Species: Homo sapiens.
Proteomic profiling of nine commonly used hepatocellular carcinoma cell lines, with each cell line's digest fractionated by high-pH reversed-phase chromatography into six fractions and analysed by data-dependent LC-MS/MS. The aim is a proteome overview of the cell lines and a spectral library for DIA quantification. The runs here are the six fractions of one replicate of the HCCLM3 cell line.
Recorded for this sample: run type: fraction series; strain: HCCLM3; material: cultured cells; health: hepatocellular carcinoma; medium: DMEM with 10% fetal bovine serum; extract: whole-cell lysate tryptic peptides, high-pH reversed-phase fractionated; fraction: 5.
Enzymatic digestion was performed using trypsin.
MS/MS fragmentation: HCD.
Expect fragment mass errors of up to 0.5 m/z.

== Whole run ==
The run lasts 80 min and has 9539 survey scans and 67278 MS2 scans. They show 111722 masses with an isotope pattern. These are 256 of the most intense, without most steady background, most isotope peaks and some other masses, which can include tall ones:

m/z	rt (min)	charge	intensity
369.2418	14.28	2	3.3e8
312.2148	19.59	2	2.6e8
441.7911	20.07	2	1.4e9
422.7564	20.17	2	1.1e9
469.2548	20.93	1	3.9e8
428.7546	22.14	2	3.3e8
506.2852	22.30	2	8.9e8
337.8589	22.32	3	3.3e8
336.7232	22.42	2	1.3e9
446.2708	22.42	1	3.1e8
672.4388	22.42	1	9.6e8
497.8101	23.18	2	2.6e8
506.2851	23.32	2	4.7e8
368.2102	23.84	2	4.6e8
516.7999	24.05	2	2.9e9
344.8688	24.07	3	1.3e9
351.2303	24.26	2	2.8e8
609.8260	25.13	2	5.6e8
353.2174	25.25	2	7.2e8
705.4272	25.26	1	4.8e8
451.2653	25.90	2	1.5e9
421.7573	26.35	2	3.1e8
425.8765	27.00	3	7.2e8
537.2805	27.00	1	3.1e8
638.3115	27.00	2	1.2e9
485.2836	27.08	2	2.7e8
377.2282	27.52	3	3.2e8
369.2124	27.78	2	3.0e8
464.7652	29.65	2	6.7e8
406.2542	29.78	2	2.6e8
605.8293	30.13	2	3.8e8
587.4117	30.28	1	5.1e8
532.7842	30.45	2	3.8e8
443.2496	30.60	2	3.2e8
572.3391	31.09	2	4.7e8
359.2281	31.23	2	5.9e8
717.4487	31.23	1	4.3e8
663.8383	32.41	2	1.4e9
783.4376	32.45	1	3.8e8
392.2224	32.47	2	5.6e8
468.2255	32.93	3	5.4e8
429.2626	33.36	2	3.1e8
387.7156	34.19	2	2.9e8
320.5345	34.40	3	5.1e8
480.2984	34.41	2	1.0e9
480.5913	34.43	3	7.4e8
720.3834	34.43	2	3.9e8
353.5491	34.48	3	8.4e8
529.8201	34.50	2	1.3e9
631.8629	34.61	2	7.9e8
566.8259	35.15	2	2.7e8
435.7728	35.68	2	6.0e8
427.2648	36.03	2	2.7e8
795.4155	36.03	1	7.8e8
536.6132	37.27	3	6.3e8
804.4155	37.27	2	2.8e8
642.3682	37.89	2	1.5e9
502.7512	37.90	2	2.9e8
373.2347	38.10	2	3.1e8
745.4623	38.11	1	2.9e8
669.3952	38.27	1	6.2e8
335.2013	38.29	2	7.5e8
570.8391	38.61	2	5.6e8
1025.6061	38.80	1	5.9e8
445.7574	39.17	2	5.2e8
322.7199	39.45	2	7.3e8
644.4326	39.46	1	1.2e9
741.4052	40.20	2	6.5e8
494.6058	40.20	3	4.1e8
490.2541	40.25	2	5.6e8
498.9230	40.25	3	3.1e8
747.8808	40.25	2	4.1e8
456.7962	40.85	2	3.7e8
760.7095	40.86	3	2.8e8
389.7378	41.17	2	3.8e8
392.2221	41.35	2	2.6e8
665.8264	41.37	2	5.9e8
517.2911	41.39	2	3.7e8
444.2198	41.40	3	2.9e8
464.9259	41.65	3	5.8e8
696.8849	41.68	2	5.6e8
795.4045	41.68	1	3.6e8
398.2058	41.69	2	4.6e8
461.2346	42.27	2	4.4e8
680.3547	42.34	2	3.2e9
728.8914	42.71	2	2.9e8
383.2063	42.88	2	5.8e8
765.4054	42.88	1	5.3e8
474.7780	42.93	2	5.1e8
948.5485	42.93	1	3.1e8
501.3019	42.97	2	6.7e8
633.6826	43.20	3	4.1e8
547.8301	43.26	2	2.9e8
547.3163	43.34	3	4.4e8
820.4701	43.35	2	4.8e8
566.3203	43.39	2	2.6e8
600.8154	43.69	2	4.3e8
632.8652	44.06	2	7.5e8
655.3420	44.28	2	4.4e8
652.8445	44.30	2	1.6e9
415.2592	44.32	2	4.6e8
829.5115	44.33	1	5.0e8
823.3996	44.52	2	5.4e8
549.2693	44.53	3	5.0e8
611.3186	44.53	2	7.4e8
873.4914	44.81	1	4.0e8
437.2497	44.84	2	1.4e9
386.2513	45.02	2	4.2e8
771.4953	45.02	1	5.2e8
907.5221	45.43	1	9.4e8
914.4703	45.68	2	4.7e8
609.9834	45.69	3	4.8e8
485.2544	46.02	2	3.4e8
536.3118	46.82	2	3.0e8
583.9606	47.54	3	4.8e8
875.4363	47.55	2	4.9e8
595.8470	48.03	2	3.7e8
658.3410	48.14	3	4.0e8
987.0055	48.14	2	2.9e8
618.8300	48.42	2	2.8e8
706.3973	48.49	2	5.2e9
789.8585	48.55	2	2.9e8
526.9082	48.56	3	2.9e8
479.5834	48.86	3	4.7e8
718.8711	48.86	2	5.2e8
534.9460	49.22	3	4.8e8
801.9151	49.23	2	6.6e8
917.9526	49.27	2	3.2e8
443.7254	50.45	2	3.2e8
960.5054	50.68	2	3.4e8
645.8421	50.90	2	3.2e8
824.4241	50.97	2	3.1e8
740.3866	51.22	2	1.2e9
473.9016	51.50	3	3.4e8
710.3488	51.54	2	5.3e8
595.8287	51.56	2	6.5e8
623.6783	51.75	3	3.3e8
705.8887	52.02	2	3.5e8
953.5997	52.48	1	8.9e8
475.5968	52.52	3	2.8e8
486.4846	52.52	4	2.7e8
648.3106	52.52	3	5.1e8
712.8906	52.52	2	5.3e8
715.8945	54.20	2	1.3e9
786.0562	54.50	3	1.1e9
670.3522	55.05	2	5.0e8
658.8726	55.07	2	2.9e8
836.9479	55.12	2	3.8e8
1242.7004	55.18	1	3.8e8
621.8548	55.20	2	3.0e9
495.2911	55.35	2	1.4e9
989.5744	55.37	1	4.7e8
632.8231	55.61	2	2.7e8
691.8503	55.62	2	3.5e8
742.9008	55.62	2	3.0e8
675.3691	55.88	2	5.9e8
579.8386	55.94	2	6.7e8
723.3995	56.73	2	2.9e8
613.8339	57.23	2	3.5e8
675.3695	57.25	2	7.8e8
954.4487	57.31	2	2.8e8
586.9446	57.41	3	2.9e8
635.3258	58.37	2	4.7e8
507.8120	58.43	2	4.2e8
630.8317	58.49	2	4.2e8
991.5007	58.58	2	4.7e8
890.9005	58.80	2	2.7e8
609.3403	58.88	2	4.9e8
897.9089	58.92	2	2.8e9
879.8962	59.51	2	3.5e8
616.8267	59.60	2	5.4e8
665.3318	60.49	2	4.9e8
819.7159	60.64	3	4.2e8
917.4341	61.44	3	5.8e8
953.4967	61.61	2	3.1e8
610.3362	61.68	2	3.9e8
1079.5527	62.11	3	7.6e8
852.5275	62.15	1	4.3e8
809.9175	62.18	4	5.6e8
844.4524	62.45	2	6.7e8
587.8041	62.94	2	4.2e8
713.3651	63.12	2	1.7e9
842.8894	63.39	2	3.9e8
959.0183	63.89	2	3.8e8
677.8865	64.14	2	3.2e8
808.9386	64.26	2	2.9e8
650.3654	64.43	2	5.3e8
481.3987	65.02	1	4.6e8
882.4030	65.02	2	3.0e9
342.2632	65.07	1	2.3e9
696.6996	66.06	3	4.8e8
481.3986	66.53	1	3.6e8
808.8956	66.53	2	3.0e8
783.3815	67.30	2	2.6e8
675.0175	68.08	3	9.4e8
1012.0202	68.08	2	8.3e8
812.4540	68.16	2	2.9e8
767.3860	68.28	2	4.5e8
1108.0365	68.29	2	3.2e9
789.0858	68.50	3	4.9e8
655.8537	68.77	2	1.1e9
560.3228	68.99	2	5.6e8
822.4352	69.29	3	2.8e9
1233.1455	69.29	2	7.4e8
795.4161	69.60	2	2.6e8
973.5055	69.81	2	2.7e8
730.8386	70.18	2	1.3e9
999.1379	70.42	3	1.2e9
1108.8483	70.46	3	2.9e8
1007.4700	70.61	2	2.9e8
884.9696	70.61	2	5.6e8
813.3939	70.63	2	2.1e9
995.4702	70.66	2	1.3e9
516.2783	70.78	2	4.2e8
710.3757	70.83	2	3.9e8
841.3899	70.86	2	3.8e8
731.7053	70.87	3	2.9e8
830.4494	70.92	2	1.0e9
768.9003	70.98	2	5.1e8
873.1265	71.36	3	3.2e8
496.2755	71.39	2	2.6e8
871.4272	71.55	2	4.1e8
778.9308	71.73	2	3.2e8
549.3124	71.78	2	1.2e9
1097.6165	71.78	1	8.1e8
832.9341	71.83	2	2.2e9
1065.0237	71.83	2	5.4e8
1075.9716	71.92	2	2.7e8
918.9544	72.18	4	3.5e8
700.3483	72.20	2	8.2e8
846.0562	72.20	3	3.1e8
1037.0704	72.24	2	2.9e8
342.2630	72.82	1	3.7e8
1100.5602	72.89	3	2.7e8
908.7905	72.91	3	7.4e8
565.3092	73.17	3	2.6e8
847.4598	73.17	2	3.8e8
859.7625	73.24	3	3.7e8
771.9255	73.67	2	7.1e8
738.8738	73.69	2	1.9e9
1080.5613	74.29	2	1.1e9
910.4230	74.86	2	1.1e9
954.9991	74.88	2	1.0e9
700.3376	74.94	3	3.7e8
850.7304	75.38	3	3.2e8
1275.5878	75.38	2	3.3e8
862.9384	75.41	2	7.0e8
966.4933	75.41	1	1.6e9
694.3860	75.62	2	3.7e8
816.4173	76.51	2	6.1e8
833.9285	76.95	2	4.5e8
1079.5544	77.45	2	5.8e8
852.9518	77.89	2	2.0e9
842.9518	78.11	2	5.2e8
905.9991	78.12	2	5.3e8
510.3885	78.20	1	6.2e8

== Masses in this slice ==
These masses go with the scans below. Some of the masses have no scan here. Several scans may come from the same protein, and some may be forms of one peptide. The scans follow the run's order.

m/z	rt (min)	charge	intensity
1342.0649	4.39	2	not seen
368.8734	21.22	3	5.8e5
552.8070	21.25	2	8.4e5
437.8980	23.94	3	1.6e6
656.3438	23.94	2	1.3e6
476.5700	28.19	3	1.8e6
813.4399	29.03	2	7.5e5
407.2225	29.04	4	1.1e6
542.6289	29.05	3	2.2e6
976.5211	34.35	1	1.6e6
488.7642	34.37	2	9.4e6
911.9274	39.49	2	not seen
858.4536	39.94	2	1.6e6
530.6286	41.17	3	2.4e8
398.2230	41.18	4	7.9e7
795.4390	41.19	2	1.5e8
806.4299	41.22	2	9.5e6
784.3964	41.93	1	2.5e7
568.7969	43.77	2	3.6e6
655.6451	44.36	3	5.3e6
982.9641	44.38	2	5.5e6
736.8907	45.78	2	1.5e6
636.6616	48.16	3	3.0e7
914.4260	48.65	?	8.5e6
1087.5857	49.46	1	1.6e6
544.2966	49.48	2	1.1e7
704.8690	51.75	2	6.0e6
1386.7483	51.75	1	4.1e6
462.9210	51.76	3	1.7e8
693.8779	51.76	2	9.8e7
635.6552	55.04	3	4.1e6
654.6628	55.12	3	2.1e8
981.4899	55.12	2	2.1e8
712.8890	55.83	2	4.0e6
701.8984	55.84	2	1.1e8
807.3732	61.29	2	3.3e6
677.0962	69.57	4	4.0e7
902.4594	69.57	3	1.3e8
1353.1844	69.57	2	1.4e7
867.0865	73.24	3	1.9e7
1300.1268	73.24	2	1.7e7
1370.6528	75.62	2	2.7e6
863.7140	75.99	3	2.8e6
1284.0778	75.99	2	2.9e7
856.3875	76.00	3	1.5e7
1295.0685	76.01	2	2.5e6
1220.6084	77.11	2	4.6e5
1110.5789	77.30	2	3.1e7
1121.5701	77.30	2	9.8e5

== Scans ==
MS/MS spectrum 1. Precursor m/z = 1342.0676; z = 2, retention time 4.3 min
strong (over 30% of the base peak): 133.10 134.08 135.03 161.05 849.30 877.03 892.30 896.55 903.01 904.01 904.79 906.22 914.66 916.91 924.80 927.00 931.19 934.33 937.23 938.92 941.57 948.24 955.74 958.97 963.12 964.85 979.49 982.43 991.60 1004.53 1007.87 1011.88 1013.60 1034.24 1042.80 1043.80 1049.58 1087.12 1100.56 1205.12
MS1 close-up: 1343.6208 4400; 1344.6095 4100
Match: no confident match

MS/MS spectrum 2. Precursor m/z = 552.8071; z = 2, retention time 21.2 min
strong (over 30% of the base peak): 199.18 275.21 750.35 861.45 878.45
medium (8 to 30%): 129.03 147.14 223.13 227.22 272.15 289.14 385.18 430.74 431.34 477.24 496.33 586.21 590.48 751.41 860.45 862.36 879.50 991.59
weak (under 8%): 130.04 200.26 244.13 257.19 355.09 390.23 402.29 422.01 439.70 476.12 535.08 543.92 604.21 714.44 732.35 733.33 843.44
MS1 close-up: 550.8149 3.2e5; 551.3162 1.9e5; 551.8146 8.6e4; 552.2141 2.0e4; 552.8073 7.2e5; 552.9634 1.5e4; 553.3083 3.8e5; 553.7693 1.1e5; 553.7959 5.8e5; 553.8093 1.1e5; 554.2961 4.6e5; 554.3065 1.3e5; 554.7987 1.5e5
Match: LIQC[Carbamidomethyl]LSDKK
Reliability: very strong, 99%
Alternative assignments: none found
From: Transportin-1 (TNPO1, Q92973) (or a close relative)
Interpreted peaks:
147.14 → y(1)
275.21 → y(2)
390.23 → y(3)
477.24 → y(4)
590.48 → y(5)
750.35 → y(6)
878.45 → y(7)
439.70 → y(7)^2
991.59 → y(8)
496.33 → y(8)^2
227.22 → b(2)
129.03 → y(1)-H2O
257.19 → y(2)-H2O
732.35 → y(6)-H2O
733.33 → y(6)-NH3
860.45 → y(7)-H2O
861.45 → y(7)-NH3
430.74 → y(7)-H2O^2
199.18 → a(2)
543.92 → precursor-H2O^2
751.41 → y(6) M+1
862.36 → y(7)-NH3 M+1
879.50 → y(7) M+1

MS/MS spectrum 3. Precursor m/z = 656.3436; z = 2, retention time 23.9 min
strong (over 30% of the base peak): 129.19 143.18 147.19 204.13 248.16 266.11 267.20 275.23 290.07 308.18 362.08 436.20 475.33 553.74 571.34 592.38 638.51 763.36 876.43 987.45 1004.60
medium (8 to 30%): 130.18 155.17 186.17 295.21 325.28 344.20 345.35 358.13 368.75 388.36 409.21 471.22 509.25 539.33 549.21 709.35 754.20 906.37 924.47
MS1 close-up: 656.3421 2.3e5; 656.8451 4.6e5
Match: AVHQLC[Carbamidomethyl]QSLAGK
Reliability: very strong, 99%
Alternative assignments: none found
From: Dihydropteridine reductase (QDPR, P09417)
Interpreted peaks:
147.19 → y(1)
204.13 → y(2)
275.23 → y(3)
388.36 → y(4)
475.33 → y(5)
763.36 → y(7)
876.43 → y(8)
1004.60 → y(9)
571.34 → y(10)^2
308.18 → b(3)
436.20 → b(4)
549.21 → b(5)
709.35 → b(6)
924.47 → b(8)
129.19 → y(1)-H2O
186.17 → y(2)-H2O
290.07 → b(3)-H2O
906.37 → b(8)-H2O
143.18 → a(2)

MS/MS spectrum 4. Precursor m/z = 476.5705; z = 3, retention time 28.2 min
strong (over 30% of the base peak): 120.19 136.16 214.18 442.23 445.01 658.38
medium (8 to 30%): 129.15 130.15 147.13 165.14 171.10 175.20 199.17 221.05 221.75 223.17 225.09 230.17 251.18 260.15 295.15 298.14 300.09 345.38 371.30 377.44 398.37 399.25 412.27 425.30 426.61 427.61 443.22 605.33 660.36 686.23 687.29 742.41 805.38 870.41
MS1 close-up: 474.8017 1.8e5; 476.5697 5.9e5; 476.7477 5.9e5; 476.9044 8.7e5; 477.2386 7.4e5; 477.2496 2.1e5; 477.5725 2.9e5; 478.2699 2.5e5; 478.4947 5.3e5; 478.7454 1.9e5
Match: DTLPYEELQGLK + a sodium ion in place of a proton (+21.982 Da) (site open)
Reliability: moderate, 80%
Alternative assignments: none found
From: Serine/threonine-protein kinase Nek9 (NEK9, Q8TD19), if the peptide is right
Interpreted peaks:
147.13 → y(1)
260.15 → y(2)
445.01 → y(4)
223.17 → y(4)^2
214.18 → b(4)^2
371.30 → b(6)^2
870.41 → b(7)
129.15 → y(1)-H2O
199.17 → b(2)-H2O
136.16 → immonium Y

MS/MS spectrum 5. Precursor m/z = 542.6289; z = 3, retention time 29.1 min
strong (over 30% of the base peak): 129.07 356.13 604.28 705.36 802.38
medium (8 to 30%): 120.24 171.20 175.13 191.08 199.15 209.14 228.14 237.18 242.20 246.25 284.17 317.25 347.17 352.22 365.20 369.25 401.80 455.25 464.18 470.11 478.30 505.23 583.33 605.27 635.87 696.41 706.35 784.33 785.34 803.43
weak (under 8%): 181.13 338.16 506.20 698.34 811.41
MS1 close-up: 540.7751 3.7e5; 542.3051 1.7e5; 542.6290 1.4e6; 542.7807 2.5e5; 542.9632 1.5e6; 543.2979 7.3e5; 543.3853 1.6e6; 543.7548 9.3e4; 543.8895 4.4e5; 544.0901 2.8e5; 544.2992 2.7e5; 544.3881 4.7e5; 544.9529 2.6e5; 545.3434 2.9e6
Match: FAHVQLKPTVTNDR
Reliability: very strong, 99%
Alternative assignments: none found
From: BAR/IMD domain-containing adapter protein 2 (BAIAP2, Q9UQB8)
Interpreted peaks:
175.13 → y(1)
505.23 → y(4)
604.28 → y(5)
705.36 → y(6)
802.38 → y(7)
401.80 → y(7)^2
635.87 → y(11)^2
470.11 → y(12)^3
356.13 → b(3)
455.25 → b(4)
228.14 → b(4)^2
583.33 → b(5)
696.41 → b(6)
338.16 → b(3)-H2O
191.08 → a(2)
506.20 → y(4) M+1
605.27 → y(5) M+1
706.35 → y(6) M+1
803.43 → y(7) M+1

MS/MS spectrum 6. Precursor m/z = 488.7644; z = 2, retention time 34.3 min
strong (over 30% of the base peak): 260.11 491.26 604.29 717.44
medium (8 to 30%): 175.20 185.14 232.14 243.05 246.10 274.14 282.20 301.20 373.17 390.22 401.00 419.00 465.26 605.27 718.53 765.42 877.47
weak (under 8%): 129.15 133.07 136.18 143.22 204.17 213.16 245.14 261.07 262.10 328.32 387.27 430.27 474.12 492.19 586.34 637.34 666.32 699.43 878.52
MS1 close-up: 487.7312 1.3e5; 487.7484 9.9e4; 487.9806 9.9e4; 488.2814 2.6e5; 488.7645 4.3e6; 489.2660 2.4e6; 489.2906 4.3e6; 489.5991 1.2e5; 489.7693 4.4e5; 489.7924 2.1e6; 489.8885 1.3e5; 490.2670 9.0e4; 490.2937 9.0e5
Match: VC[Carbamidomethyl]LLTGASR
Reliability: very strong, 99%
Alternative assignments: none found
From: Sepiapterin reductase (SPR, P35270)
Interpreted peaks:
175.20 → y(1)
262.10 → y(2)
390.22 → y(4)
491.26 → y(5)
246.10 → y(5)^2
604.29 → y(6)
717.44 → y(7)
877.47 → y(8)
260.11 → b(2)
373.17 → b(3)
245.14 → y(2)-NH3
586.34 → y(6)-H2O
699.43 → y(7)-H2O
430.27 → y(8)-H2O^2
243.05 → b(2)-NH3
232.14 → a(2)
492.19 → y(5) M+1
605.27 → y(6) M+1
718.53 → y(7) M+1
878.52 → y(8) M+1

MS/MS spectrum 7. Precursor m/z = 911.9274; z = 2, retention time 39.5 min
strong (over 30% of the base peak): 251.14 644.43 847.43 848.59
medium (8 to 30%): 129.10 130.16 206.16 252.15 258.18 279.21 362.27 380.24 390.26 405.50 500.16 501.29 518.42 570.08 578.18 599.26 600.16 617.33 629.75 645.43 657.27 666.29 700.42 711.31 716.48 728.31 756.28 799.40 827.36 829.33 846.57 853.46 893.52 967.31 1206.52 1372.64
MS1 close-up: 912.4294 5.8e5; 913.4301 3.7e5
Match: MFTAGSNFNHVVQNEK
Reliability: very strong, 99%
Alternative assignments: none found
From: Protein-S-isoprenylcysteine O-methyltransferase (ICMT, O60725)
Interpreted peaks:
390.26 → y(3)
518.42 → y(4)
617.33 → y(5)
716.48 → y(6)
853.46 → y(7)
1372.64 → y(12)
846.57 → y(15)^2
279.21 → b(2)
380.24 → b(3)
1206.52 → b(11)
129.10 → y(1)-H2O
130.16 → y(1)-NH3
258.18 → y(2)-H2O
501.29 → y(4)-NH3
362.27 → b(3)-H2O
644.43 → b(12)-H2O^2
251.14 → a(2)

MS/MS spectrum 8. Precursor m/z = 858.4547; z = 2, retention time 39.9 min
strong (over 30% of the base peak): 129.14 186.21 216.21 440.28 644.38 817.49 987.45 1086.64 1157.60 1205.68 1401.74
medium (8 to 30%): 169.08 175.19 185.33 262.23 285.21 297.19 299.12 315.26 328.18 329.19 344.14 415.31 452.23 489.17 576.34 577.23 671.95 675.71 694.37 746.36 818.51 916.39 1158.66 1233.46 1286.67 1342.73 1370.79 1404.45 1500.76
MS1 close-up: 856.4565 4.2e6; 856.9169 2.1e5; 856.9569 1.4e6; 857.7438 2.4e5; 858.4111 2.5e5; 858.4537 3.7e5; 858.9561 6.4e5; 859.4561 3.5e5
Match: no confident match

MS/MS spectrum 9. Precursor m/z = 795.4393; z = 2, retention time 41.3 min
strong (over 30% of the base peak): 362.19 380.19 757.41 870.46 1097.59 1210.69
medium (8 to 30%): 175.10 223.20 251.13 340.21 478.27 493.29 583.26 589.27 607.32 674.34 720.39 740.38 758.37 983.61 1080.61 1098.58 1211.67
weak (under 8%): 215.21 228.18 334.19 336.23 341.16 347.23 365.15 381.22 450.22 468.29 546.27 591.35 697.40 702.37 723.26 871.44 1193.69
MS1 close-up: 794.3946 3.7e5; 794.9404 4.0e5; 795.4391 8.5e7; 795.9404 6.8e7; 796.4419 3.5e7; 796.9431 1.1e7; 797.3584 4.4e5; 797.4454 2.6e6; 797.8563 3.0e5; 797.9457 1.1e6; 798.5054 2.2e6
Match: ELHINLIPNKQDR
Reliability: very strong, 99%
Alternative assignments: none found
From: Heat shock protein HSP 90-alpha (HSP90AA1, P07900)
Interpreted peaks:
175.10 → y(1)
546.27 → y(4)
757.41 → y(6)
870.46 → y(7)
983.61 → y(8)
1097.59 → y(9)
1210.69 → y(10)
674.34 → y(11)^2
380.19 → b(3)
493.29 → b(4)
607.32 → b(5)
720.39 → b(6)
740.38 → y(6)-NH3
1080.61 → y(9)-NH3
1193.69 → y(10)-NH3
362.19 → b(3)-H2O
589.27 → b(5)-H2O
702.37 → b(6)-H2O
215.21 → a(2)
381.22 → b(3) M+1
758.37 → y(6) M+1
871.44 → y(7) M+1
1098.58 → y(9) M+1
1211.67 → y(10) M+1

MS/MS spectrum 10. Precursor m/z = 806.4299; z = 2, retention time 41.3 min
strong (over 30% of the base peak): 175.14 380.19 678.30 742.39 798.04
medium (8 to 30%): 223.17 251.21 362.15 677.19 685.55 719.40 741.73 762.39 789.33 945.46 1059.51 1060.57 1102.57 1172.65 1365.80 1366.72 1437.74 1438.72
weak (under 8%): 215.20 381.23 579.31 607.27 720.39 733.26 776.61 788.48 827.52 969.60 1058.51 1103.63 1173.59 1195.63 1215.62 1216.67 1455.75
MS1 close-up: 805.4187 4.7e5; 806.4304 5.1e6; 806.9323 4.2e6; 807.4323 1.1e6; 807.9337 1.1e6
Match: unassigned

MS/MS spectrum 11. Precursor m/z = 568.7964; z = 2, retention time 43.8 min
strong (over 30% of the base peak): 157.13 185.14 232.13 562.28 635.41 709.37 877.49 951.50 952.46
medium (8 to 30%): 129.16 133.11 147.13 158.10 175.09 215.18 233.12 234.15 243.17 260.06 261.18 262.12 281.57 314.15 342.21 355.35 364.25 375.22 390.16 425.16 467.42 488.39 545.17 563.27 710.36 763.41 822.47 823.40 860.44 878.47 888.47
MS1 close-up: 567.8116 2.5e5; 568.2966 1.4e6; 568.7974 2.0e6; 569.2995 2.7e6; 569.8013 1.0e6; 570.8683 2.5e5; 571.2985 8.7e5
Match: C[Carbamidomethyl]VNQFIISR
Reliability: very strong, 99%
Alternative assignments: none found
From: Transportin-1 (TNPO1, Q92973)
Interpreted peaks:
175.09 → y(1)
262.12 → y(2)
375.22 → y(3)
488.39 → y(4)
635.41 → y(5)
763.41 → y(6)
877.49 → y(7)
260.06 → b(2)
157.13 → y(1)-H2O
860.44 → y(7)-NH3
133.11 → a(1)
232.13 → a(2)
878.47 → y(7) M+1

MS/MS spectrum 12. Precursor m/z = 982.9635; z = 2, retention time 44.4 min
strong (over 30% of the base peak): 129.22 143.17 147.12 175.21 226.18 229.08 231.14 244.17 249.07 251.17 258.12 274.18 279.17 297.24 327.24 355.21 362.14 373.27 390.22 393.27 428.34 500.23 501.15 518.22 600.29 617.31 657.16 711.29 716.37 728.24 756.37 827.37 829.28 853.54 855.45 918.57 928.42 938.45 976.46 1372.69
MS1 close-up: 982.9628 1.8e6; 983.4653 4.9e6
Relative to scan 7, this peptide measures about 142.07 Da heavier. Recurring here: that scan's y(3), y(4), y(5), y(6), y(7) and y(12).
Match: AAMFTAGSNFNHVVQNEK
Reliability: very strong, 99%
Alternative assignments: none found
From: Protein-S-isoprenylcysteine O-methyltransferase (ICMT, O60725)
Interpreted peaks:
147.12 → y(1)
390.22 → y(3)
518.22 → y(4)
617.31 → y(5)
716.37 → y(6)
853.54 → y(7)
1372.69 → y(12)
143.17 → b(2)
274.18 → b(3)

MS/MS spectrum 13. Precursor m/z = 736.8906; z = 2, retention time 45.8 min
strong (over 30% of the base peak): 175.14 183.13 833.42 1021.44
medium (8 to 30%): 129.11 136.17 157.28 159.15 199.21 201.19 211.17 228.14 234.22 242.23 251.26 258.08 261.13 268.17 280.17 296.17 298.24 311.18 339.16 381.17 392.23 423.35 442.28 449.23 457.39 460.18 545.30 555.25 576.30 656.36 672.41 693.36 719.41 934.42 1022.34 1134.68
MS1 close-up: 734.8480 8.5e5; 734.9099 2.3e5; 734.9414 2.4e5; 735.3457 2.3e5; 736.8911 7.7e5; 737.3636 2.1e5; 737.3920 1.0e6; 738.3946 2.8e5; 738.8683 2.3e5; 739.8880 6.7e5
Match: AGLPISTPC[Carbamidomethyl]TTINK
Reliability: very strong, 99%
Alternative assignments: none found
From: Acetyl-CoA acetyltransferase, mitochondrial (ACAT1, P24752)
Interpreted peaks:
261.13 → y(2)
576.30 → y(5)
833.42 → y(7)
934.42 → y(8)
1021.44 → y(9)
1134.68 → y(10)
242.23 → b(3)
339.16 → b(4)
719.41 → b(8)-H2O
311.18 → a(4)
129.11 → b(2) or y(1)-H2O
1022.34 → y(9) M+1

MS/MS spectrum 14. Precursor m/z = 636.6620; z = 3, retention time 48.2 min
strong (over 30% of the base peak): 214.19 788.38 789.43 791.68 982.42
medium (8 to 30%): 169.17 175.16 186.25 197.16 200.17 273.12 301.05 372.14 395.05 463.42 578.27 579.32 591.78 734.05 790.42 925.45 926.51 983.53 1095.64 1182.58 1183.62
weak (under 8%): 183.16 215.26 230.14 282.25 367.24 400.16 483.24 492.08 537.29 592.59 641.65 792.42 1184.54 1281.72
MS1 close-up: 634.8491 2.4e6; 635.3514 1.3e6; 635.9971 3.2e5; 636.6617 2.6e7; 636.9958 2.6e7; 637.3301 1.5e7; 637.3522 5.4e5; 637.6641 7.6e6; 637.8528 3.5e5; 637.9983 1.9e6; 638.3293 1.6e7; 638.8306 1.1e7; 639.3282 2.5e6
Match: VNIN[Deamidated]GGAVSLGHPIGMSGAR
Reliability: weak, 40%
Alternative assignments: none found
From: Acetyl-CoA acetyltransferase, mitochondrial (ACAT1, P24752), if the peptide is right
Interpreted peaks:
175.16 → y(1)
578.27 → y(6)
788.38 → y(8)
925.45 → y(9)
463.42 → y(9)^2
982.42 → y(10)
1095.64 → y(11)
1182.58 → y(12)
591.78 → y(12)^2
1281.72 → y(13)
641.65 → y(13)^2
734.05 → y(16)^2
791.68 → y(17)^2
214.19 → b(2)
372.14 → y(4)-H2O
197.16 → b(2)-NH3
395.05 → y(12)^3 or y(8)^2
579.32 → y(6) M+1
789.43 → y(8) M+1
1183.62 → y(12) M+1

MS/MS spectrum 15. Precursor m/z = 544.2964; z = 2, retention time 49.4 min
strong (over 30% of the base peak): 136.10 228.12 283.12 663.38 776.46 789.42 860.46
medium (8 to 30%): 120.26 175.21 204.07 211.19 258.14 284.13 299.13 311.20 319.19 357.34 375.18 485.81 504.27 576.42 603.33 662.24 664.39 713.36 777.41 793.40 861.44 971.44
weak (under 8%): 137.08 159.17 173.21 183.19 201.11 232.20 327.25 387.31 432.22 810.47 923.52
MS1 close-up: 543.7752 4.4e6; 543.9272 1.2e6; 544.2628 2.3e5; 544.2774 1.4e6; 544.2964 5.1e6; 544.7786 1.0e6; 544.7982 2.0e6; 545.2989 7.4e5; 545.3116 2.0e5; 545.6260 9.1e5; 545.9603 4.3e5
Match: VQAWVESLR
Reliability: very strong, 99%
Alternative assignments: none found
From: Large ribosomal subunit protein uL4m (MRPL4, Q9BYD3)
Interpreted peaks:
175.21 → y(1)
375.18 → y(3)
504.27 → y(4)
603.33 → y(5)
789.42 → y(6)
860.46 → y(7)
228.12 → b(2)
299.13 → b(3)
713.36 → b(6)
971.44 → y(8)-NH3
485.81 → y(8)-H2O^2
211.19 → b(2)-NH3
159.17 → immonium W
861.44 → y(7) M+1

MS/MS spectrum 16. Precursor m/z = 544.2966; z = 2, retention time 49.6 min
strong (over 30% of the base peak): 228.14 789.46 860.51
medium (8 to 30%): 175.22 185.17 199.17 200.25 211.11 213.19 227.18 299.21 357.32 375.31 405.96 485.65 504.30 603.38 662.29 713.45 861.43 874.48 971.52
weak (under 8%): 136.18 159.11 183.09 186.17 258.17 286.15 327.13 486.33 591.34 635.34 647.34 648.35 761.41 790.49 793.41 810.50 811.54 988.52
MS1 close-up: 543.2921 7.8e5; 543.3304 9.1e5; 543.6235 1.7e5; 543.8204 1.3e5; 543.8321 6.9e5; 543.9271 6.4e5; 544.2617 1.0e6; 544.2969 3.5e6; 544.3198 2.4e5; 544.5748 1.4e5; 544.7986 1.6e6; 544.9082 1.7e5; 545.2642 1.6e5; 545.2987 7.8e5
The same precursor as scan 15 and at about the same time. The peaks in common include that scan's b(3), b(6), y(1), y(3), y(4), y(5), y(6) and y(7).
Match: VQAWVESLR
Reliability: very strong, 99%
Alternative assignments: none found
From: Large ribosomal subunit protein uL4m (MRPL4, Q9BYD3)
Interpreted peaks:
175.22 → y(1)
375.31 → y(3)
504.30 → y(4)
603.38 → y(5)
789.46 → y(6)
860.51 → y(7)
988.52 → y(8)
228.14 → b(2)
299.21 → b(3)
713.45 → b(6)
357.32 → y(3)-H2O
486.33 → y(4)-H2O
971.52 → y(8)-NH3
211.11 → b(2)-NH3
159.11 → immonium W
790.49 → y(6) M+1
861.43 → y(7) M+1

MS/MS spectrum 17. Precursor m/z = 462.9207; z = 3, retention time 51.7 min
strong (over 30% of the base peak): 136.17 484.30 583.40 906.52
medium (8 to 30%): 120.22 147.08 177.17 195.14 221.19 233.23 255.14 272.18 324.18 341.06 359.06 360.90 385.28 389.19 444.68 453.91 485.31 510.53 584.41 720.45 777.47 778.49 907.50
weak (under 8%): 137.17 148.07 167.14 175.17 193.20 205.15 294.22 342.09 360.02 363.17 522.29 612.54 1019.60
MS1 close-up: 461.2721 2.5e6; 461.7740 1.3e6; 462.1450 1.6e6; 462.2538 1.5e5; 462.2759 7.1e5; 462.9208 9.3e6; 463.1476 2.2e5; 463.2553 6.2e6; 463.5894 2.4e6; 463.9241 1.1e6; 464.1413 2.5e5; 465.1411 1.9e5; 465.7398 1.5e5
Match: YGFIEGHVVIPR
Reliability: very strong, 99%
Alternative assignments: none found
From: CD44 antigen (CD44, P16070)
Interpreted peaks:
175.17 → y(1)
272.18 → y(2)
385.28 → y(3)
484.30 → y(4)
583.40 → y(5)
720.45 → y(6)
360.90 → y(6)^2
777.47 → y(7)
389.19 → y(7)^2
906.52 → y(8)
453.91 → y(8)^2
1019.60 → y(9)
510.53 → y(9)^2
612.54 → y(11)^2
221.19 → b(2)
255.14 → y(2)-NH3
120.22 → immonium F
136.17 → immonium Y
485.31 → y(4) M+1
584.41 → y(5) M+1
778.49 → y(7) M+1
907.50 → y(8) M+1

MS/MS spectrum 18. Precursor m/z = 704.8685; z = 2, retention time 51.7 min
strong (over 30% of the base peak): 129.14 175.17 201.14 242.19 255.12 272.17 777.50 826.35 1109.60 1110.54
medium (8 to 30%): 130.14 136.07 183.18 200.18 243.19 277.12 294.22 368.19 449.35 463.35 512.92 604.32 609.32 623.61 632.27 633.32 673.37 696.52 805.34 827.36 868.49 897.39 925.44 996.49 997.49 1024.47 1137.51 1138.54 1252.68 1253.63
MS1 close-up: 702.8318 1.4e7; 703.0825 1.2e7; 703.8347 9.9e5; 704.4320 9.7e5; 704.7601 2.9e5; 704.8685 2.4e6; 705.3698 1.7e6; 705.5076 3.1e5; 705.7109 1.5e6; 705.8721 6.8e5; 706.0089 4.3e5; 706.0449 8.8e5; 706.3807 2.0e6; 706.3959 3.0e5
Against scan 17, the neutral mass is about 21.98 Da heavier. Shared peaks include that scan's y(1), y(2) and y(7). Moved by the same mass, divided by the ion's charge: scan 17's y(11)^2 to 623.61.
Match: YGFIEGHVVIPR + a sodium ion in place of a proton (+21.982 Da) (site open)
Reliability: strong, 90%
Alternative assignments: none found
From: CD44 antigen (CD44, P16070)
Interpreted peaks:
175.17 → y(1)
272.17 → y(2)
777.50 → y(7)
623.61 → y(11)^2
368.19 → b(3)
632.27 → b(5)
826.35 → b(7)
925.44 → b(8)
1024.47 → b(9)
1137.51 → b(10)
255.12 → y(2)-NH3
604.32 → a(5)
897.39 → a(8)
996.49 → a(9)
1109.60 → a(10)
463.35 → b(8)^2 or b(4)-H2O
827.36 → b(7) M+1
1138.54 → b(10) M+1

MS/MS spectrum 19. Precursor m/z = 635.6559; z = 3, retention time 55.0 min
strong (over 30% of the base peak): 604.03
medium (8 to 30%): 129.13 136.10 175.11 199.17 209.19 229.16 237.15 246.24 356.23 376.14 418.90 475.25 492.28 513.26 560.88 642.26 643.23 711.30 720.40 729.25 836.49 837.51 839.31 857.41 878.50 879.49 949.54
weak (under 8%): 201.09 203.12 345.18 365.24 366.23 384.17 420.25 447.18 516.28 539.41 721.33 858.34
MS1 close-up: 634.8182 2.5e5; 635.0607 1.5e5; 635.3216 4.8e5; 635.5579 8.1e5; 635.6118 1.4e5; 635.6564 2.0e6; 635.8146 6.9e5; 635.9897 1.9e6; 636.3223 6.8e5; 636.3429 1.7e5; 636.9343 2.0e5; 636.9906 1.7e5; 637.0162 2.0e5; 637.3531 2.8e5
Match: HVFEESQVAGTPMFVVK
Reliability: very strong, 99%
Alternative assignments: none found
From: Elongation factor 2 (EEF2, P13639)
Interpreted peaks:
246.24 → y(2)
345.18 → y(3)
492.28 → y(4)
720.40 → y(6)
878.50 → y(8)
949.54 → y(9)
475.25 → y(9)^2
237.15 → b(2)
384.17 → b(3)
513.26 → b(4)
642.26 → b(5)
729.25 → b(6)
365.24 → b(6)^2
857.41 → b(7)
129.13 → y(1)-H2O
229.16 → y(2)-NH3
366.23 → b(3)-H2O
711.30 → b(6)-H2O
839.31 → b(7)-H2O
209.19 → a(2)
356.23 → a(3)
643.23 → b(5) M+1
721.33 → y(6) M+1
858.34 → b(7) M+1

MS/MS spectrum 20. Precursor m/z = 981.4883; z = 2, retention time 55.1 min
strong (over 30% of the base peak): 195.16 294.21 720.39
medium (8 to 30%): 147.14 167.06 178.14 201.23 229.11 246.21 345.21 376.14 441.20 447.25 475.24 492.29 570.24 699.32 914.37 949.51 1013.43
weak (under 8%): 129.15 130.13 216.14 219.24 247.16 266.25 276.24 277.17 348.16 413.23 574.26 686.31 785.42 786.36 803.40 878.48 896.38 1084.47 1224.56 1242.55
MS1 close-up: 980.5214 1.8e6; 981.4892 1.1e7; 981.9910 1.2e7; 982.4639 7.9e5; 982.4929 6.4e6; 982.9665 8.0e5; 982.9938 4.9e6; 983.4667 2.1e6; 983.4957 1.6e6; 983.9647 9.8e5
Relative to scan 19, this peptide measures about 57.02 Da heavier. The peaks in common include that scan's y(2), y(3), y(4), y(6), y(8) and y(9). Moved by the same mass: scan 19's b(2) to 294.21 (b(3) here), b(3) to 441.20 (b(4) here), b(4) to 570.24 (b(5) here), b(5) to 699.32 (b(6) here), b(6) to 786.36 (b(7) here).
Match: GHVFEESQVAGTPMFVVK
Reliability: very strong, 99%
Alternative assignments: none found
From: Elongation factor 2 (EEF2, P13639)
Interpreted peaks:
147.14 → y(1)
246.21 → y(2)
345.21 → y(3)
492.29 → y(4)
720.39 → y(6)
878.48 → y(8)
949.51 → y(9)
195.16 → b(2)
294.21 → b(3)
441.20 → b(4)
570.24 → b(5)
699.32 → b(6)
786.36 → b(7)
914.37 → b(8)
1013.43 → b(9)
1084.47 → b(10)
1242.55 → b(12)
129.15 → y(1)-H2O
229.11 → y(2)-NH3
803.40 → y(7)-H2O
276.24 → b(3)-H2O
896.38 → b(8)-H2O
1224.56 → b(12)-H2O
167.06 → a(2)
266.25 → a(3)
413.23 → a(4)
475.24 → y(4)-NH3 or y(9)^2

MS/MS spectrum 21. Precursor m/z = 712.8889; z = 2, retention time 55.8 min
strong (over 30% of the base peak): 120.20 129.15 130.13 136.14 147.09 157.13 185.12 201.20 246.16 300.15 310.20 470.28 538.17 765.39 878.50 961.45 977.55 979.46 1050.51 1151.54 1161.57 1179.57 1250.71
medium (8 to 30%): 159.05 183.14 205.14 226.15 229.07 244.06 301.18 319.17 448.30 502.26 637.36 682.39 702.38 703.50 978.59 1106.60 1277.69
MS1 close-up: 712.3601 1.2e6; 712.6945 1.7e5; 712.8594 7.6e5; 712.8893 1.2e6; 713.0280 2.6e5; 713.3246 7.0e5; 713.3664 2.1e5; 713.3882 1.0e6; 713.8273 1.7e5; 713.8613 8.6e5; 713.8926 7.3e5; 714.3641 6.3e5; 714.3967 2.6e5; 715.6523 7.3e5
Match: FGNEVIPVTVTVK plus a sodium ion in place of a proton (+21.982 Da), site not determined
Reliability: strong, 90%
Alternative assignments: none found
From: Acetyl-CoA acetyltransferase, mitochondrial (ACAT1, P24752)
Interpreted peaks:
147.09 → y(1)
246.16 → y(2)
1106.60 → y(10)
1277.69 → y(12)
205.14 → b(2)
319.17 → b(3)
470.28 → b(4)
682.39 → b(6)
878.50 → b(8)
979.46 → b(9)
1179.57 → b(11)
129.15 → y(1)-H2O
229.07 → y(2)-NH3
961.45 → b(9)-H2O
1161.57 → b(11)-H2O

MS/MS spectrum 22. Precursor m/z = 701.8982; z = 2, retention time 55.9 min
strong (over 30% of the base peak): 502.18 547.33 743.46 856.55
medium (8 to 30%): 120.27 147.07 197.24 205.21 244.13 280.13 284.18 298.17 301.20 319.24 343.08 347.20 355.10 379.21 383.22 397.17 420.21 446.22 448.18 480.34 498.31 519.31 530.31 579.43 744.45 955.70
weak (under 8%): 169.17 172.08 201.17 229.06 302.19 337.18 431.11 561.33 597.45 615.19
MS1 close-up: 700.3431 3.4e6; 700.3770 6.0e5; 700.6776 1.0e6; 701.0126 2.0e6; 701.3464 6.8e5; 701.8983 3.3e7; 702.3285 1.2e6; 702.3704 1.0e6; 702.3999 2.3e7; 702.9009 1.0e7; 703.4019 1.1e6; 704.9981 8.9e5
Relative to scan 21, this peptide measures about 21.98 Da lighter. Recurring here: that scan's b(2), b(3) and y(1). Shifted by that mass: that scan's b(4) to 448.18.
Match: FGNEVIPVTVTVK
Reliability: very strong, 99%
Alternative assignments: none found
From: Acetyl-CoA acetyltransferase, mitochondrial (ACAT1, P24752)
Interpreted peaks:
147.07 → y(1)
347.20 → y(3)
446.22 → y(4)
743.46 → y(7)
856.55 → y(8)
955.70 → y(9)
205.21 → b(2)
319.24 → b(3)
448.18 → b(4)
229.06 → y(2)-NH3
301.20 → b(3)-H2O
431.11 → b(4)-NH3
420.21 → a(4)
519.31 → a(5)
530.31 → b(5)-NH3 or y(5)-NH3
547.33 → y(5) or b(5)
744.45 → y(7) M+1

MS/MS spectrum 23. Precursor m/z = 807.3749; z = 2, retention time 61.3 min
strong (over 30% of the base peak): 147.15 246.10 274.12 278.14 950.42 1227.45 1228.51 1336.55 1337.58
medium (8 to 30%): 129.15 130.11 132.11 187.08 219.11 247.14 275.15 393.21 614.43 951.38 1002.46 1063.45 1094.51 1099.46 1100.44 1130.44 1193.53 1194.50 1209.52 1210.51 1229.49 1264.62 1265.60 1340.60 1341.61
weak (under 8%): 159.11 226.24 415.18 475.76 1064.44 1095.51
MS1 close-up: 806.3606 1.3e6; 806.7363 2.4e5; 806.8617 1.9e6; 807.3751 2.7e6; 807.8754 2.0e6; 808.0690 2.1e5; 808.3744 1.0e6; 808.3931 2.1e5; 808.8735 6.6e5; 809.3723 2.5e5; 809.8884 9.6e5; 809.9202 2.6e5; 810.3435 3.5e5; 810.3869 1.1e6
Match: SWLPQNC[Carbamidomethyl]TLVDMK, carrying a sodium ion in place of a proton (+21.982 Da) at an undetermined site
Reliability: strong, 90%
Alternative assignments: none found
From: Bifunctional phosphoribosylaminoimidazole carboxylase/phosphoribosylaminoimidazole succinocarboxamide synthetase (PAICS, P22234)
Interpreted peaks:
147.15 → y(1)
278.14 → y(2)
415.18 → y(3)
1002.46 → y(8)
1130.44 → y(9)
1227.45 → y(10)
614.43 → y(10)^2
1340.60 → y(11)
274.12 → b(2)
1336.55 → b(11)
129.15 → y(1)-H2O
130.11 → y(1)-NH3
1209.52 → y(10)-H2O
246.10 → a(2)
159.11 → immonium W
1228.51 → y(10) M+1
1337.58 → b(11) M+1
1341.61 → y(11) M+1

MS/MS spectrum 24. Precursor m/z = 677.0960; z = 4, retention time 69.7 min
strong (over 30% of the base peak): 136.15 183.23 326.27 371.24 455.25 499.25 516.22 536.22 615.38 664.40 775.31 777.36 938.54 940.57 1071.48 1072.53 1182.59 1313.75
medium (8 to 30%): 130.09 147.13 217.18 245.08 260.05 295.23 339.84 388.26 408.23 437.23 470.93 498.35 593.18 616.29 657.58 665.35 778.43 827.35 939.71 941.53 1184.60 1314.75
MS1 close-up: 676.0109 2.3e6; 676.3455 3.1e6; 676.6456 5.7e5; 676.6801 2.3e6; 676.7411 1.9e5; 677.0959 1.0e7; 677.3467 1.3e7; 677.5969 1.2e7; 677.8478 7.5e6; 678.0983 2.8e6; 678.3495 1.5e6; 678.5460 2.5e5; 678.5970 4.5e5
Match: KHGLEVIYMIEPIDEYC[Carbamidomethyl]VQQLK
Reliability: very strong, 99%
Alternative assignments: none found
From: Heat shock protein HSP 90-alpha (HSP90AA1, P07900)
Interpreted peaks:
147.13 → y(1)
260.05 → y(2)
388.26 → y(3)
516.22 → y(4)
615.38 → y(5)
775.31 → y(6)
938.54 → y(7)
1182.59 → y(9)
664.40 → b(6)
777.36 → b(7)
940.57 → b(8)
536.22 → b(9)^2
1184.60 → b(10)
593.18 → b(10)^2
1313.75 → b(11)
657.58 → b(11)^2
130.09 → y(1)-NH3
498.35 → y(4)-H2O
295.23 → a(3)
408.23 → a(4)
470.93 → b(8)^2 or b(12)^3
1071.48 → b(9) or y(17)^2
136.15 → immonium Y
616.29 → y(5) M+1
665.35 → b(6) M+1
778.43 → b(7) M+1
939.71 → y(7) M+1
941.53 → b(8) M+1
1314.75 → b(11) M+1

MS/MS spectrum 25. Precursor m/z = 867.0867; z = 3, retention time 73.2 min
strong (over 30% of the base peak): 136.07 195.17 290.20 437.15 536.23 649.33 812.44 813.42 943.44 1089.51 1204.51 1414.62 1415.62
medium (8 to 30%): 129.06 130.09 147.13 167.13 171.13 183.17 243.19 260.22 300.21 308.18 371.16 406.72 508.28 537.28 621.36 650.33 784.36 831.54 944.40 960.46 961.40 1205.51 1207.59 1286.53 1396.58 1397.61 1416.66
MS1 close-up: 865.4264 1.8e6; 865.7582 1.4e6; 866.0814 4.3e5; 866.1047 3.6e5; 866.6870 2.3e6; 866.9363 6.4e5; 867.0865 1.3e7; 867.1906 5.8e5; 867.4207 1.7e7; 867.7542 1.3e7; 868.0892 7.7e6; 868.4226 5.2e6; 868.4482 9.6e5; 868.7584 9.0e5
Match: HGLEVIYMIEPIDEYC[Carbamidomethyl]VQQLK + a sodium ion in place of a proton (+21.982 Da) (site open)
Reliability: strong, 90%
Alternative assignments: none found
From: Heat shock protein HSP 90-alpha (HSP90AA1, P07900)
Interpreted peaks:
147.13 → y(1)
260.22 → y(2)
1204.51 → y(9)
1414.62 → y(11)
308.18 → b(3)
437.15 → b(4)
536.23 → b(5)
649.33 → b(6)
812.44 → b(7)
406.72 → b(7)^2
943.44 → b(8)
831.54 → b(14)^2
129.06 → y(1)-H2O
243.19 → y(2)-NH3
371.16 → y(3)-NH3
1397.61 → y(11)-NH3
290.20 → b(3)-H2O
167.13 → a(2)
508.28 → a(5)
621.36 → a(6)
784.36 → a(7)
136.07 → immonium Y
537.28 → b(5) M+1
650.33 → b(6) M+1
813.42 → b(7) M+1
944.40 → b(8) M+1
1205.51 → y(9) M+1
1415.62 → y(11) M+1

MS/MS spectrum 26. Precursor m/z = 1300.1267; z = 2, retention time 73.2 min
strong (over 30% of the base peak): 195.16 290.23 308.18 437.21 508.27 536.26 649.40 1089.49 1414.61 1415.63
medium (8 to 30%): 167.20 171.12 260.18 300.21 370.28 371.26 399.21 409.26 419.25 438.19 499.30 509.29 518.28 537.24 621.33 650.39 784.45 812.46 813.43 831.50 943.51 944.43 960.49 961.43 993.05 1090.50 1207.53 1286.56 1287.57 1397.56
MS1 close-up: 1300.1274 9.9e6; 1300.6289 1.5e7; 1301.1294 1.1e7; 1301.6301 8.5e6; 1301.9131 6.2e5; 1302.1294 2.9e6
The same neutral mass as scan 25, at another charge and at about the same time. A modification may sit on another residue here, which would move the fragments between the two sites. Recurring here: scan 25's b(4), b(5), b(6), b(7), b(8), b(14)^2, y(2) and y(11).
Match: HGLEVIYMIEPIDEYC[Carbamidomethyl]VQQLK plus a sodium ion in place of a proton (+21.982 Da), site not determined
Reliability: strong, 90%
Alternative assignments: none found
From: Heat shock protein HSP 90-alpha (HSP90AA1, P07900)
Interpreted peaks:
260.18 → y(2)
1089.49 → y(8)
1414.61 → y(11)
195.16 → b(2)
308.18 → b(3)
437.21 → b(4)
536.26 → b(5)
649.40 → b(6)
812.46 → b(7)
943.51 → b(8)
831.50 → b(14)^2
993.05 → b(16)^2
370.28 → y(3)-H2O
371.26 → y(3)-NH3
499.30 → y(4)-NH3
1397.56 → y(11)-NH3
290.23 → b(3)-H2O
419.25 → b(4)-H2O
518.28 → b(5)-H2O
167.20 → a(2)
409.26 → a(4)
508.27 → a(5)
621.33 → a(6)
784.45 → a(7)
438.19 → b(4) M+1
537.24 → b(5) M+1
650.39 → b(6) M+1
813.43 → b(7) M+1
944.43 → b(8) M+1
1090.50 → y(8) M+1
1415.63 → y(11) M+1

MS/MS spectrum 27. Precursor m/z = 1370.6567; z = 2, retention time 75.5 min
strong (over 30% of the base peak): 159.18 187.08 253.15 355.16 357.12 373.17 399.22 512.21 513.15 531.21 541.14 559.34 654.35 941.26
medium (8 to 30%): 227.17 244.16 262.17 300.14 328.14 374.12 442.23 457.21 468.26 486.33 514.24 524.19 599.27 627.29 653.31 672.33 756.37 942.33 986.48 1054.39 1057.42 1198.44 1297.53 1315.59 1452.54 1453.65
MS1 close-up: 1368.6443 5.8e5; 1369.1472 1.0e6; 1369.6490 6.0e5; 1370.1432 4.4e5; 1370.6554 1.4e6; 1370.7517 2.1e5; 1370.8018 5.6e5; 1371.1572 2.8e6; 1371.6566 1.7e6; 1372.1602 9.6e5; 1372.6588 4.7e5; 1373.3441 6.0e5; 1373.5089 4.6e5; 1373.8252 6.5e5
Match: SVEGWILFVTGVHEEATEEDIHDK
Reliability: very strong, 99%
Alternative assignments: none found
From: RNA-binding protein 8A (RBM8A, Q9Y5S9)
Interpreted peaks:
262.17 → y(2)
399.22 → y(3)
512.21 → y(4)
627.29 → y(5)
756.37 → y(6)
986.48 → y(8)
1057.42 → y(9)
1315.59 → y(11)
1452.54 → y(12)
187.08 → b(2)
373.17 → b(4)
559.34 → b(5)
672.33 → b(6)
244.16 → y(2)-H2O
1297.53 → y(11)-H2O
355.16 → b(4)-H2O
541.14 → b(5)-H2O
654.35 → b(6)-H2O
531.21 → a(5)
374.12 → b(4) M+1
1453.65 → y(12) M+1

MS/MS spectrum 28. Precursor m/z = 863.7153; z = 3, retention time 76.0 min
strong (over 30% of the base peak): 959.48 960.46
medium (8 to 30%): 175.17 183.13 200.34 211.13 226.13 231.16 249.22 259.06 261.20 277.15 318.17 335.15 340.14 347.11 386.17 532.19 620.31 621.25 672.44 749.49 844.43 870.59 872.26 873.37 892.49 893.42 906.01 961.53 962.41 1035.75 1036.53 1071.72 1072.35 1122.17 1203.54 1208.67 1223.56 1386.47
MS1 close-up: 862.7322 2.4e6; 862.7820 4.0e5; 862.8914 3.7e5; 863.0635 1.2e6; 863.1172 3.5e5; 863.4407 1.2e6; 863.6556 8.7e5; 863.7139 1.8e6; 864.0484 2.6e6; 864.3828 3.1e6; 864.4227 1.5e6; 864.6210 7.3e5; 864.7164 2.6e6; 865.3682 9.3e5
Match: C[Carbamidomethyl]GETAFIAPQC[Carbamidomethyl]EMIPIEWVC[Carbamidomethyl]R + a sodium ion in place of a proton (+21.982 Da) (site open)
Reliability: strong, 90%
Alternative assignments: none found
From: Bifunctional phosphoribosylaminoimidazole carboxylase/phosphoribosylaminoimidazole succinocarboxamide synthetase (PAICS, P22234)
Interpreted peaks:
175.17 → y(1)
335.15 → y(2)
620.31 → y(4)
749.49 → y(5)
959.48 → y(7)
1072.35 → y(8)
1203.54 → y(9)
870.59 → y(13)^2
906.01 → y(14)^2
962.41 → y(15)^2
1071.72 → y(17)^2
1122.17 → y(18)^2
347.11 → b(3)
1386.47 → b(12)
318.17 → y(2)-NH3
844.43 → y(6)-H2O
621.25 → y(4) M+1
960.46 → y(7) M+1

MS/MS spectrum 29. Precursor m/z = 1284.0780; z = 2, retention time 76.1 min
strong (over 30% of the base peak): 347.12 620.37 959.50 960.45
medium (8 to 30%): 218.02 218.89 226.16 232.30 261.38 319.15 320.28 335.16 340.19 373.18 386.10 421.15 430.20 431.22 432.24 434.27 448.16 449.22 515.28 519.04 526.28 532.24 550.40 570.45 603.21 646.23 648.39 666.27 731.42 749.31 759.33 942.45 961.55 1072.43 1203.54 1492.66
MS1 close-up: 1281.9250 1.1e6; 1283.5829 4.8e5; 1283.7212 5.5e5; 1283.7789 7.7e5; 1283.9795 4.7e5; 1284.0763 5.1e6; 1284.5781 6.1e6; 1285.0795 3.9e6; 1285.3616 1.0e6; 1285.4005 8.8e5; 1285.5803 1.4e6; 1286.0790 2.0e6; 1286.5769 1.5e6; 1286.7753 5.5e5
Relative to scan 28, this peptide measures about 21.98 Da lighter. Recurring here: scan 28's b(3), y(2), y(4), y(5), y(7), y(8) and y(9).
Match: C[Carbamidomethyl]GETAFIAPQC[Carbamidomethyl]EMIPIEWVC[Carbamidomethyl]R
Reliability: very strong, 99%
Alternative assignments: none found
From: Bifunctional phosphoribosylaminoimidazole carboxylase/phosphoribosylaminoimidazole succinocarboxamide synthetase (PAICS, P22234)
Interpreted peaks:
335.16 → y(2)
434.27 → y(3)
620.37 → y(4)
749.31 → y(5)
959.50 → y(7)
1072.43 → y(8)
1203.54 → y(9)
1492.66 → y(11)
218.02 → b(2)
347.12 → b(3)
448.16 → b(4)
666.27 → b(6)
603.21 → y(4)-NH3
731.42 → y(5)-H2O
430.20 → b(4)-H2O
648.39 → b(6)-H2O
319.15 → a(3)
942.45 → y(7)-NH3 or y(15)-H2O^2
960.45 → y(7) M+1

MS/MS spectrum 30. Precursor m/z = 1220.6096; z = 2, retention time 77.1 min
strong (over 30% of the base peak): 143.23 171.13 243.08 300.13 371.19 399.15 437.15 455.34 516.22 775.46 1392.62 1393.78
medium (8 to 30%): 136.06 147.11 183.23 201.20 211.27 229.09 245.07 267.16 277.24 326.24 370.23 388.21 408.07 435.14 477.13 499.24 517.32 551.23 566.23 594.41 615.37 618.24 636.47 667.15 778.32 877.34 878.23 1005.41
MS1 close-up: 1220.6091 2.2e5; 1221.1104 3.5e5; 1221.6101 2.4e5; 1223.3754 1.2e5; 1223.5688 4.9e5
Relative to scan 24, this peptide measures about 265.15 Da lighter. Shared peaks include scan 24's y(1), y(3), y(4), y(5) and y(6). Moved by the same mass: scan 24's b(6) to 399.15 (b(4) here).
Match: GLEVIYMIEPIDEYC[Carbamidomethyl]VQQLK
Reliability: strong, 90%
Alternative assignments: none found
From: Heat shock protein HSP 90-alpha (HSP90AA1, P07900)
Interpreted peaks:
147.11 → y(1)
388.21 → y(3)
516.22 → y(4)
615.37 → y(5)
775.46 → y(6)
1392.62 → y(11)
171.13 → b(2)
300.13 → b(3)
399.15 → b(4)
370.23 → y(3)-H2O
499.24 → y(4)-NH3
143.23 → a(2)
778.32 → a(7)
371.19 → a(4) or y(3)-NH3
136.06 → immonium Y
1393.78 → y(11) M+1

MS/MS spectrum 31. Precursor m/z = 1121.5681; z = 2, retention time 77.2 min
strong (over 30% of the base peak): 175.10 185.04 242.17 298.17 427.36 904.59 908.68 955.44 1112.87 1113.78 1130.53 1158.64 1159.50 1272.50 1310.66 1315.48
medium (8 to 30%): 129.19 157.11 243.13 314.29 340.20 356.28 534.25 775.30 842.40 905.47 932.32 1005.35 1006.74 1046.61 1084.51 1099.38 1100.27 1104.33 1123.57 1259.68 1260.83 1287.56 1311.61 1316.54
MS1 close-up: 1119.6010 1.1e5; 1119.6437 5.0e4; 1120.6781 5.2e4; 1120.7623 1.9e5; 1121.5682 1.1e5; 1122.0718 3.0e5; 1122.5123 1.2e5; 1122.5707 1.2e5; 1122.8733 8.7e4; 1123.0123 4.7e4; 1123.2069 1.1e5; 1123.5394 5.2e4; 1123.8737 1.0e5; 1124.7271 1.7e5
Match: no peptide assigned

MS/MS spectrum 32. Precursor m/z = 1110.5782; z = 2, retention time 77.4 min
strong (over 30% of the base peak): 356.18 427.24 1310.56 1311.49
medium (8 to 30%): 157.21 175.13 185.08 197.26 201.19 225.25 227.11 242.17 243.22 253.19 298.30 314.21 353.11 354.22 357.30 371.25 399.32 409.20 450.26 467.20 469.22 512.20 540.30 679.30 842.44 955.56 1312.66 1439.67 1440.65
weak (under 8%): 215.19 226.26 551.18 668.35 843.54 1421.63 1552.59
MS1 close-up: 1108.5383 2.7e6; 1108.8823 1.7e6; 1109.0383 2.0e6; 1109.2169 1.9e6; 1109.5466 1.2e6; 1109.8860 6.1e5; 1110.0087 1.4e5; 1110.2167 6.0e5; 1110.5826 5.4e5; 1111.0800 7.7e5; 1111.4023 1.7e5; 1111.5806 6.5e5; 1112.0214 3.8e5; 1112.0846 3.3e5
Match: ALLELQLEPEELYQTFQR
Reliability: very strong, 99%
Alternative assignments: none found
From: Elongation factor 2 (EEF2, P13639)
Interpreted peaks:
175.13 → y(1)
450.26 → y(3)
551.18 → y(4)
679.30 → y(5)
842.44 → y(6)
955.56 → y(7)
1310.56 → y(10)
1439.67 → y(11)
1552.59 → y(12)
185.08 → b(2)
298.30 → b(3)
427.24 → b(4)
540.30 → b(5)
668.35 → b(6)
1421.63 → y(11)-H2O
409.20 → b(4)-H2O
399.32 → a(4)
157.21 → a(2) or y(1)-H2O
1311.49 → y(10) M+1
1440.65 → y(11) M+1

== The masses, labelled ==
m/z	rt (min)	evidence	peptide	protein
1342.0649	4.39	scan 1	unknown	-
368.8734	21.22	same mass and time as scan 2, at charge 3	LIQC[Carbamidomethyl]LSDKK	TNPO1 (or a close relative)
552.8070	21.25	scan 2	LIQC[Carbamidomethyl]LSDKK	TNPO1 (or a close relative)
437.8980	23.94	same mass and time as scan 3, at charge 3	AVHQLC[Carbamidomethyl]QSLAGK	QDPR
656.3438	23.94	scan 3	AVHQLC[Carbamidomethyl]QSLAGK	QDPR
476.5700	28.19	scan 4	DTLPYEELQGLK and a sodium ion in place of a proton (+21.982 Da), position not fixed by the fragments (uncertain)	NEK9, if the peptide is right
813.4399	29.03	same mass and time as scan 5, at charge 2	FAHVQLKPTVTNDR	BAIAP2
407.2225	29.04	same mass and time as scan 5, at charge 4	FAHVQLKPTVTNDR	BAIAP2
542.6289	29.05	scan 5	FAHVQLKPTVTNDR	BAIAP2
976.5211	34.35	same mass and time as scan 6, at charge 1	VC[Carbamidomethyl]LLTGASR	SPR
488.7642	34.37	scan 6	VC[Carbamidomethyl]LLTGASR	SPR
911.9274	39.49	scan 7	MFTAGSNFNHVVQNEK	ICMT
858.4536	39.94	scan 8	unknown	-
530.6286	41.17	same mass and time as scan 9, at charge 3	ELHINLIPNKQDR	HSP90AA1
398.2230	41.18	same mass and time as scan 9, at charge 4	ELHINLIPNKQDR	HSP90AA1
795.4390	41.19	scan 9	ELHINLIPNKQDR	HSP90AA1
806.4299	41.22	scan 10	unknown	-
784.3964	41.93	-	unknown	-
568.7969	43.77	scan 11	C[Carbamidomethyl]VNQFIISR	TNPO1
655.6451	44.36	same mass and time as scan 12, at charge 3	AAMFTAGSNFNHVVQNEK	ICMT
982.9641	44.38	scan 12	AAMFTAGSNFNHVVQNEK	ICMT
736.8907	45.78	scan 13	AGLPISTPC[Carbamidomethyl]TTINK	ACAT1
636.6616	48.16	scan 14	VNIN[Deamidated]GGAVSLGHPIGMSGAR (only a guess)	ACAT1, if the peptide is right
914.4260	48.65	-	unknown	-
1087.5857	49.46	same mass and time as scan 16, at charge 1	VQAWVESLR	MRPL4
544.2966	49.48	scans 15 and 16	VQAWVESLR	MRPL4
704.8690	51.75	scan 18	YGFIEGHVVIPR with a sodium ion in place of a proton (+21.982 Da) (unlocalised)	CD44
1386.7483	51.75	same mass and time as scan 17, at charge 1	YGFIEGHVVIPR	CD44
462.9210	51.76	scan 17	YGFIEGHVVIPR	CD44
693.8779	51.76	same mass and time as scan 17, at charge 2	YGFIEGHVVIPR	CD44
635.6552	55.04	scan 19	HVFEESQVAGTPMFVVK	EEF2
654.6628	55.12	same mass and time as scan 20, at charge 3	GHVFEESQVAGTPMFVVK	EEF2
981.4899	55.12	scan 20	GHVFEESQVAGTPMFVVK	EEF2
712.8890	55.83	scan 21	FGNEVIPVTVTVK, carrying a sodium ion in place of a proton (+21.982 Da) at an undetermined site	ACAT1
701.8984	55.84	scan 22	FGNEVIPVTVTVK	ACAT1
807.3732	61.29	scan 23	SWLPQNC[Carbamidomethyl]TLVDMK, carrying a sodium ion in place of a proton (+21.982 Da) at an undetermined site	PAICS
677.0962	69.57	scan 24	KHGLEVIYMIEPIDEYC[Carbamidomethyl]VQQLK	HSP90AA1
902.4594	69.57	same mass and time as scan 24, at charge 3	KHGLEVIYMIEPIDEYC[Carbamidomethyl]VQQLK	HSP90AA1
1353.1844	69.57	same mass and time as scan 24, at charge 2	KHGLEVIYMIEPIDEYC[Carbamidomethyl]VQQLK	HSP90AA1
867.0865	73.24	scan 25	HGLEVIYMIEPIDEYC[Carbamidomethyl]VQQLK + a sodium ion in place of a proton (+21.982 Da) (site open)	HSP90AA1
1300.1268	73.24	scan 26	HGLEVIYMIEPIDEYC[Carbamidomethyl]VQQLK with a sodium ion in place of a proton (+21.982 Da); the site is not settled	HSP90AA1
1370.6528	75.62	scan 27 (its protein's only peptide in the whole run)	SVEGWILFVTGVHEEATEEDIHDK	RBM8A (rests on one peptide)
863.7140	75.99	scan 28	C[Carbamidomethyl]GETAFIAPQC[Carbamidomethyl]EMIPIEWVC[Carbamidomethyl]R and a sodium ion in place of a proton (+21.982 Da), position not fixed by the fragments	PAICS
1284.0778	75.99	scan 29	C[Carbamidomethyl]GETAFIAPQC[Carbamidomethyl]EMIPIEWVC[Carbamidomethyl]R	PAICS
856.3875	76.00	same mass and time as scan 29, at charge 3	C[Carbamidomethyl]GETAFIAPQC[Carbamidomethyl]EMIPIEWVC[Carbamidomethyl]R	PAICS
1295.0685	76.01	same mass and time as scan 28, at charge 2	C[Carbamidomethyl]GETAFIAPQC[Carbamidomethyl]EMIPIEWVC[Carbamidomethyl]R + a sodium ion in place of a proton (+21.982 Da) (site open)	PAICS
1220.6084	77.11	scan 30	GLEVIYMIEPIDEYC[Carbamidomethyl]VQQLK	HSP90AA1
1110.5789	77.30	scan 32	ALLELQLEPEELYQTFQR	EEF2
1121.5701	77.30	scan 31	unknown	-

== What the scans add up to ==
- Scans 2 and 11: 2 peptides of Transportin-1 (TNPO1, Q92973). These scans cover residues 205-213 and 451-459 of its 898 residues. 1 of the peptides could also come from a close relative.
- Scans 7 and 12: 2 peptides of Protein-S-isoprenylcysteine O-methyltransferase (ICMT, O60725). These scans cover residues 176-193 of its 284 residues.
- Scans 9, 24, 25, 26 and 30: 4 peptides of Heat shock protein HSP 90-alpha (HSP90AA1, P07900). These scans cover residues 75-87 and 513-534 of its 732 residues.
- Scans 13, 21 and 22: 2 peptides of Acetyl-CoA acetyltransferase, mitochondrial (ACAT1, P24752). These scans cover residues 111-124 and 231-243 of its 427 residues. Scan 14 may belong here too.
- Scans 19, 20 and 32: 3 peptides of Elongation factor 2 (EEF2, P13639). These scans cover residues 163-180 and 768-785 of its 858 residues.
- Scans 23, 28 and 29: 2 peptides of Bifunctional phosphoribosylaminoimidazole carboxylase/phosphoribosylaminoimidazole succinocarboxamide synthetase (PAICS, P22234). These scans cover residues 81-101 and 179-191 of its 425 residues.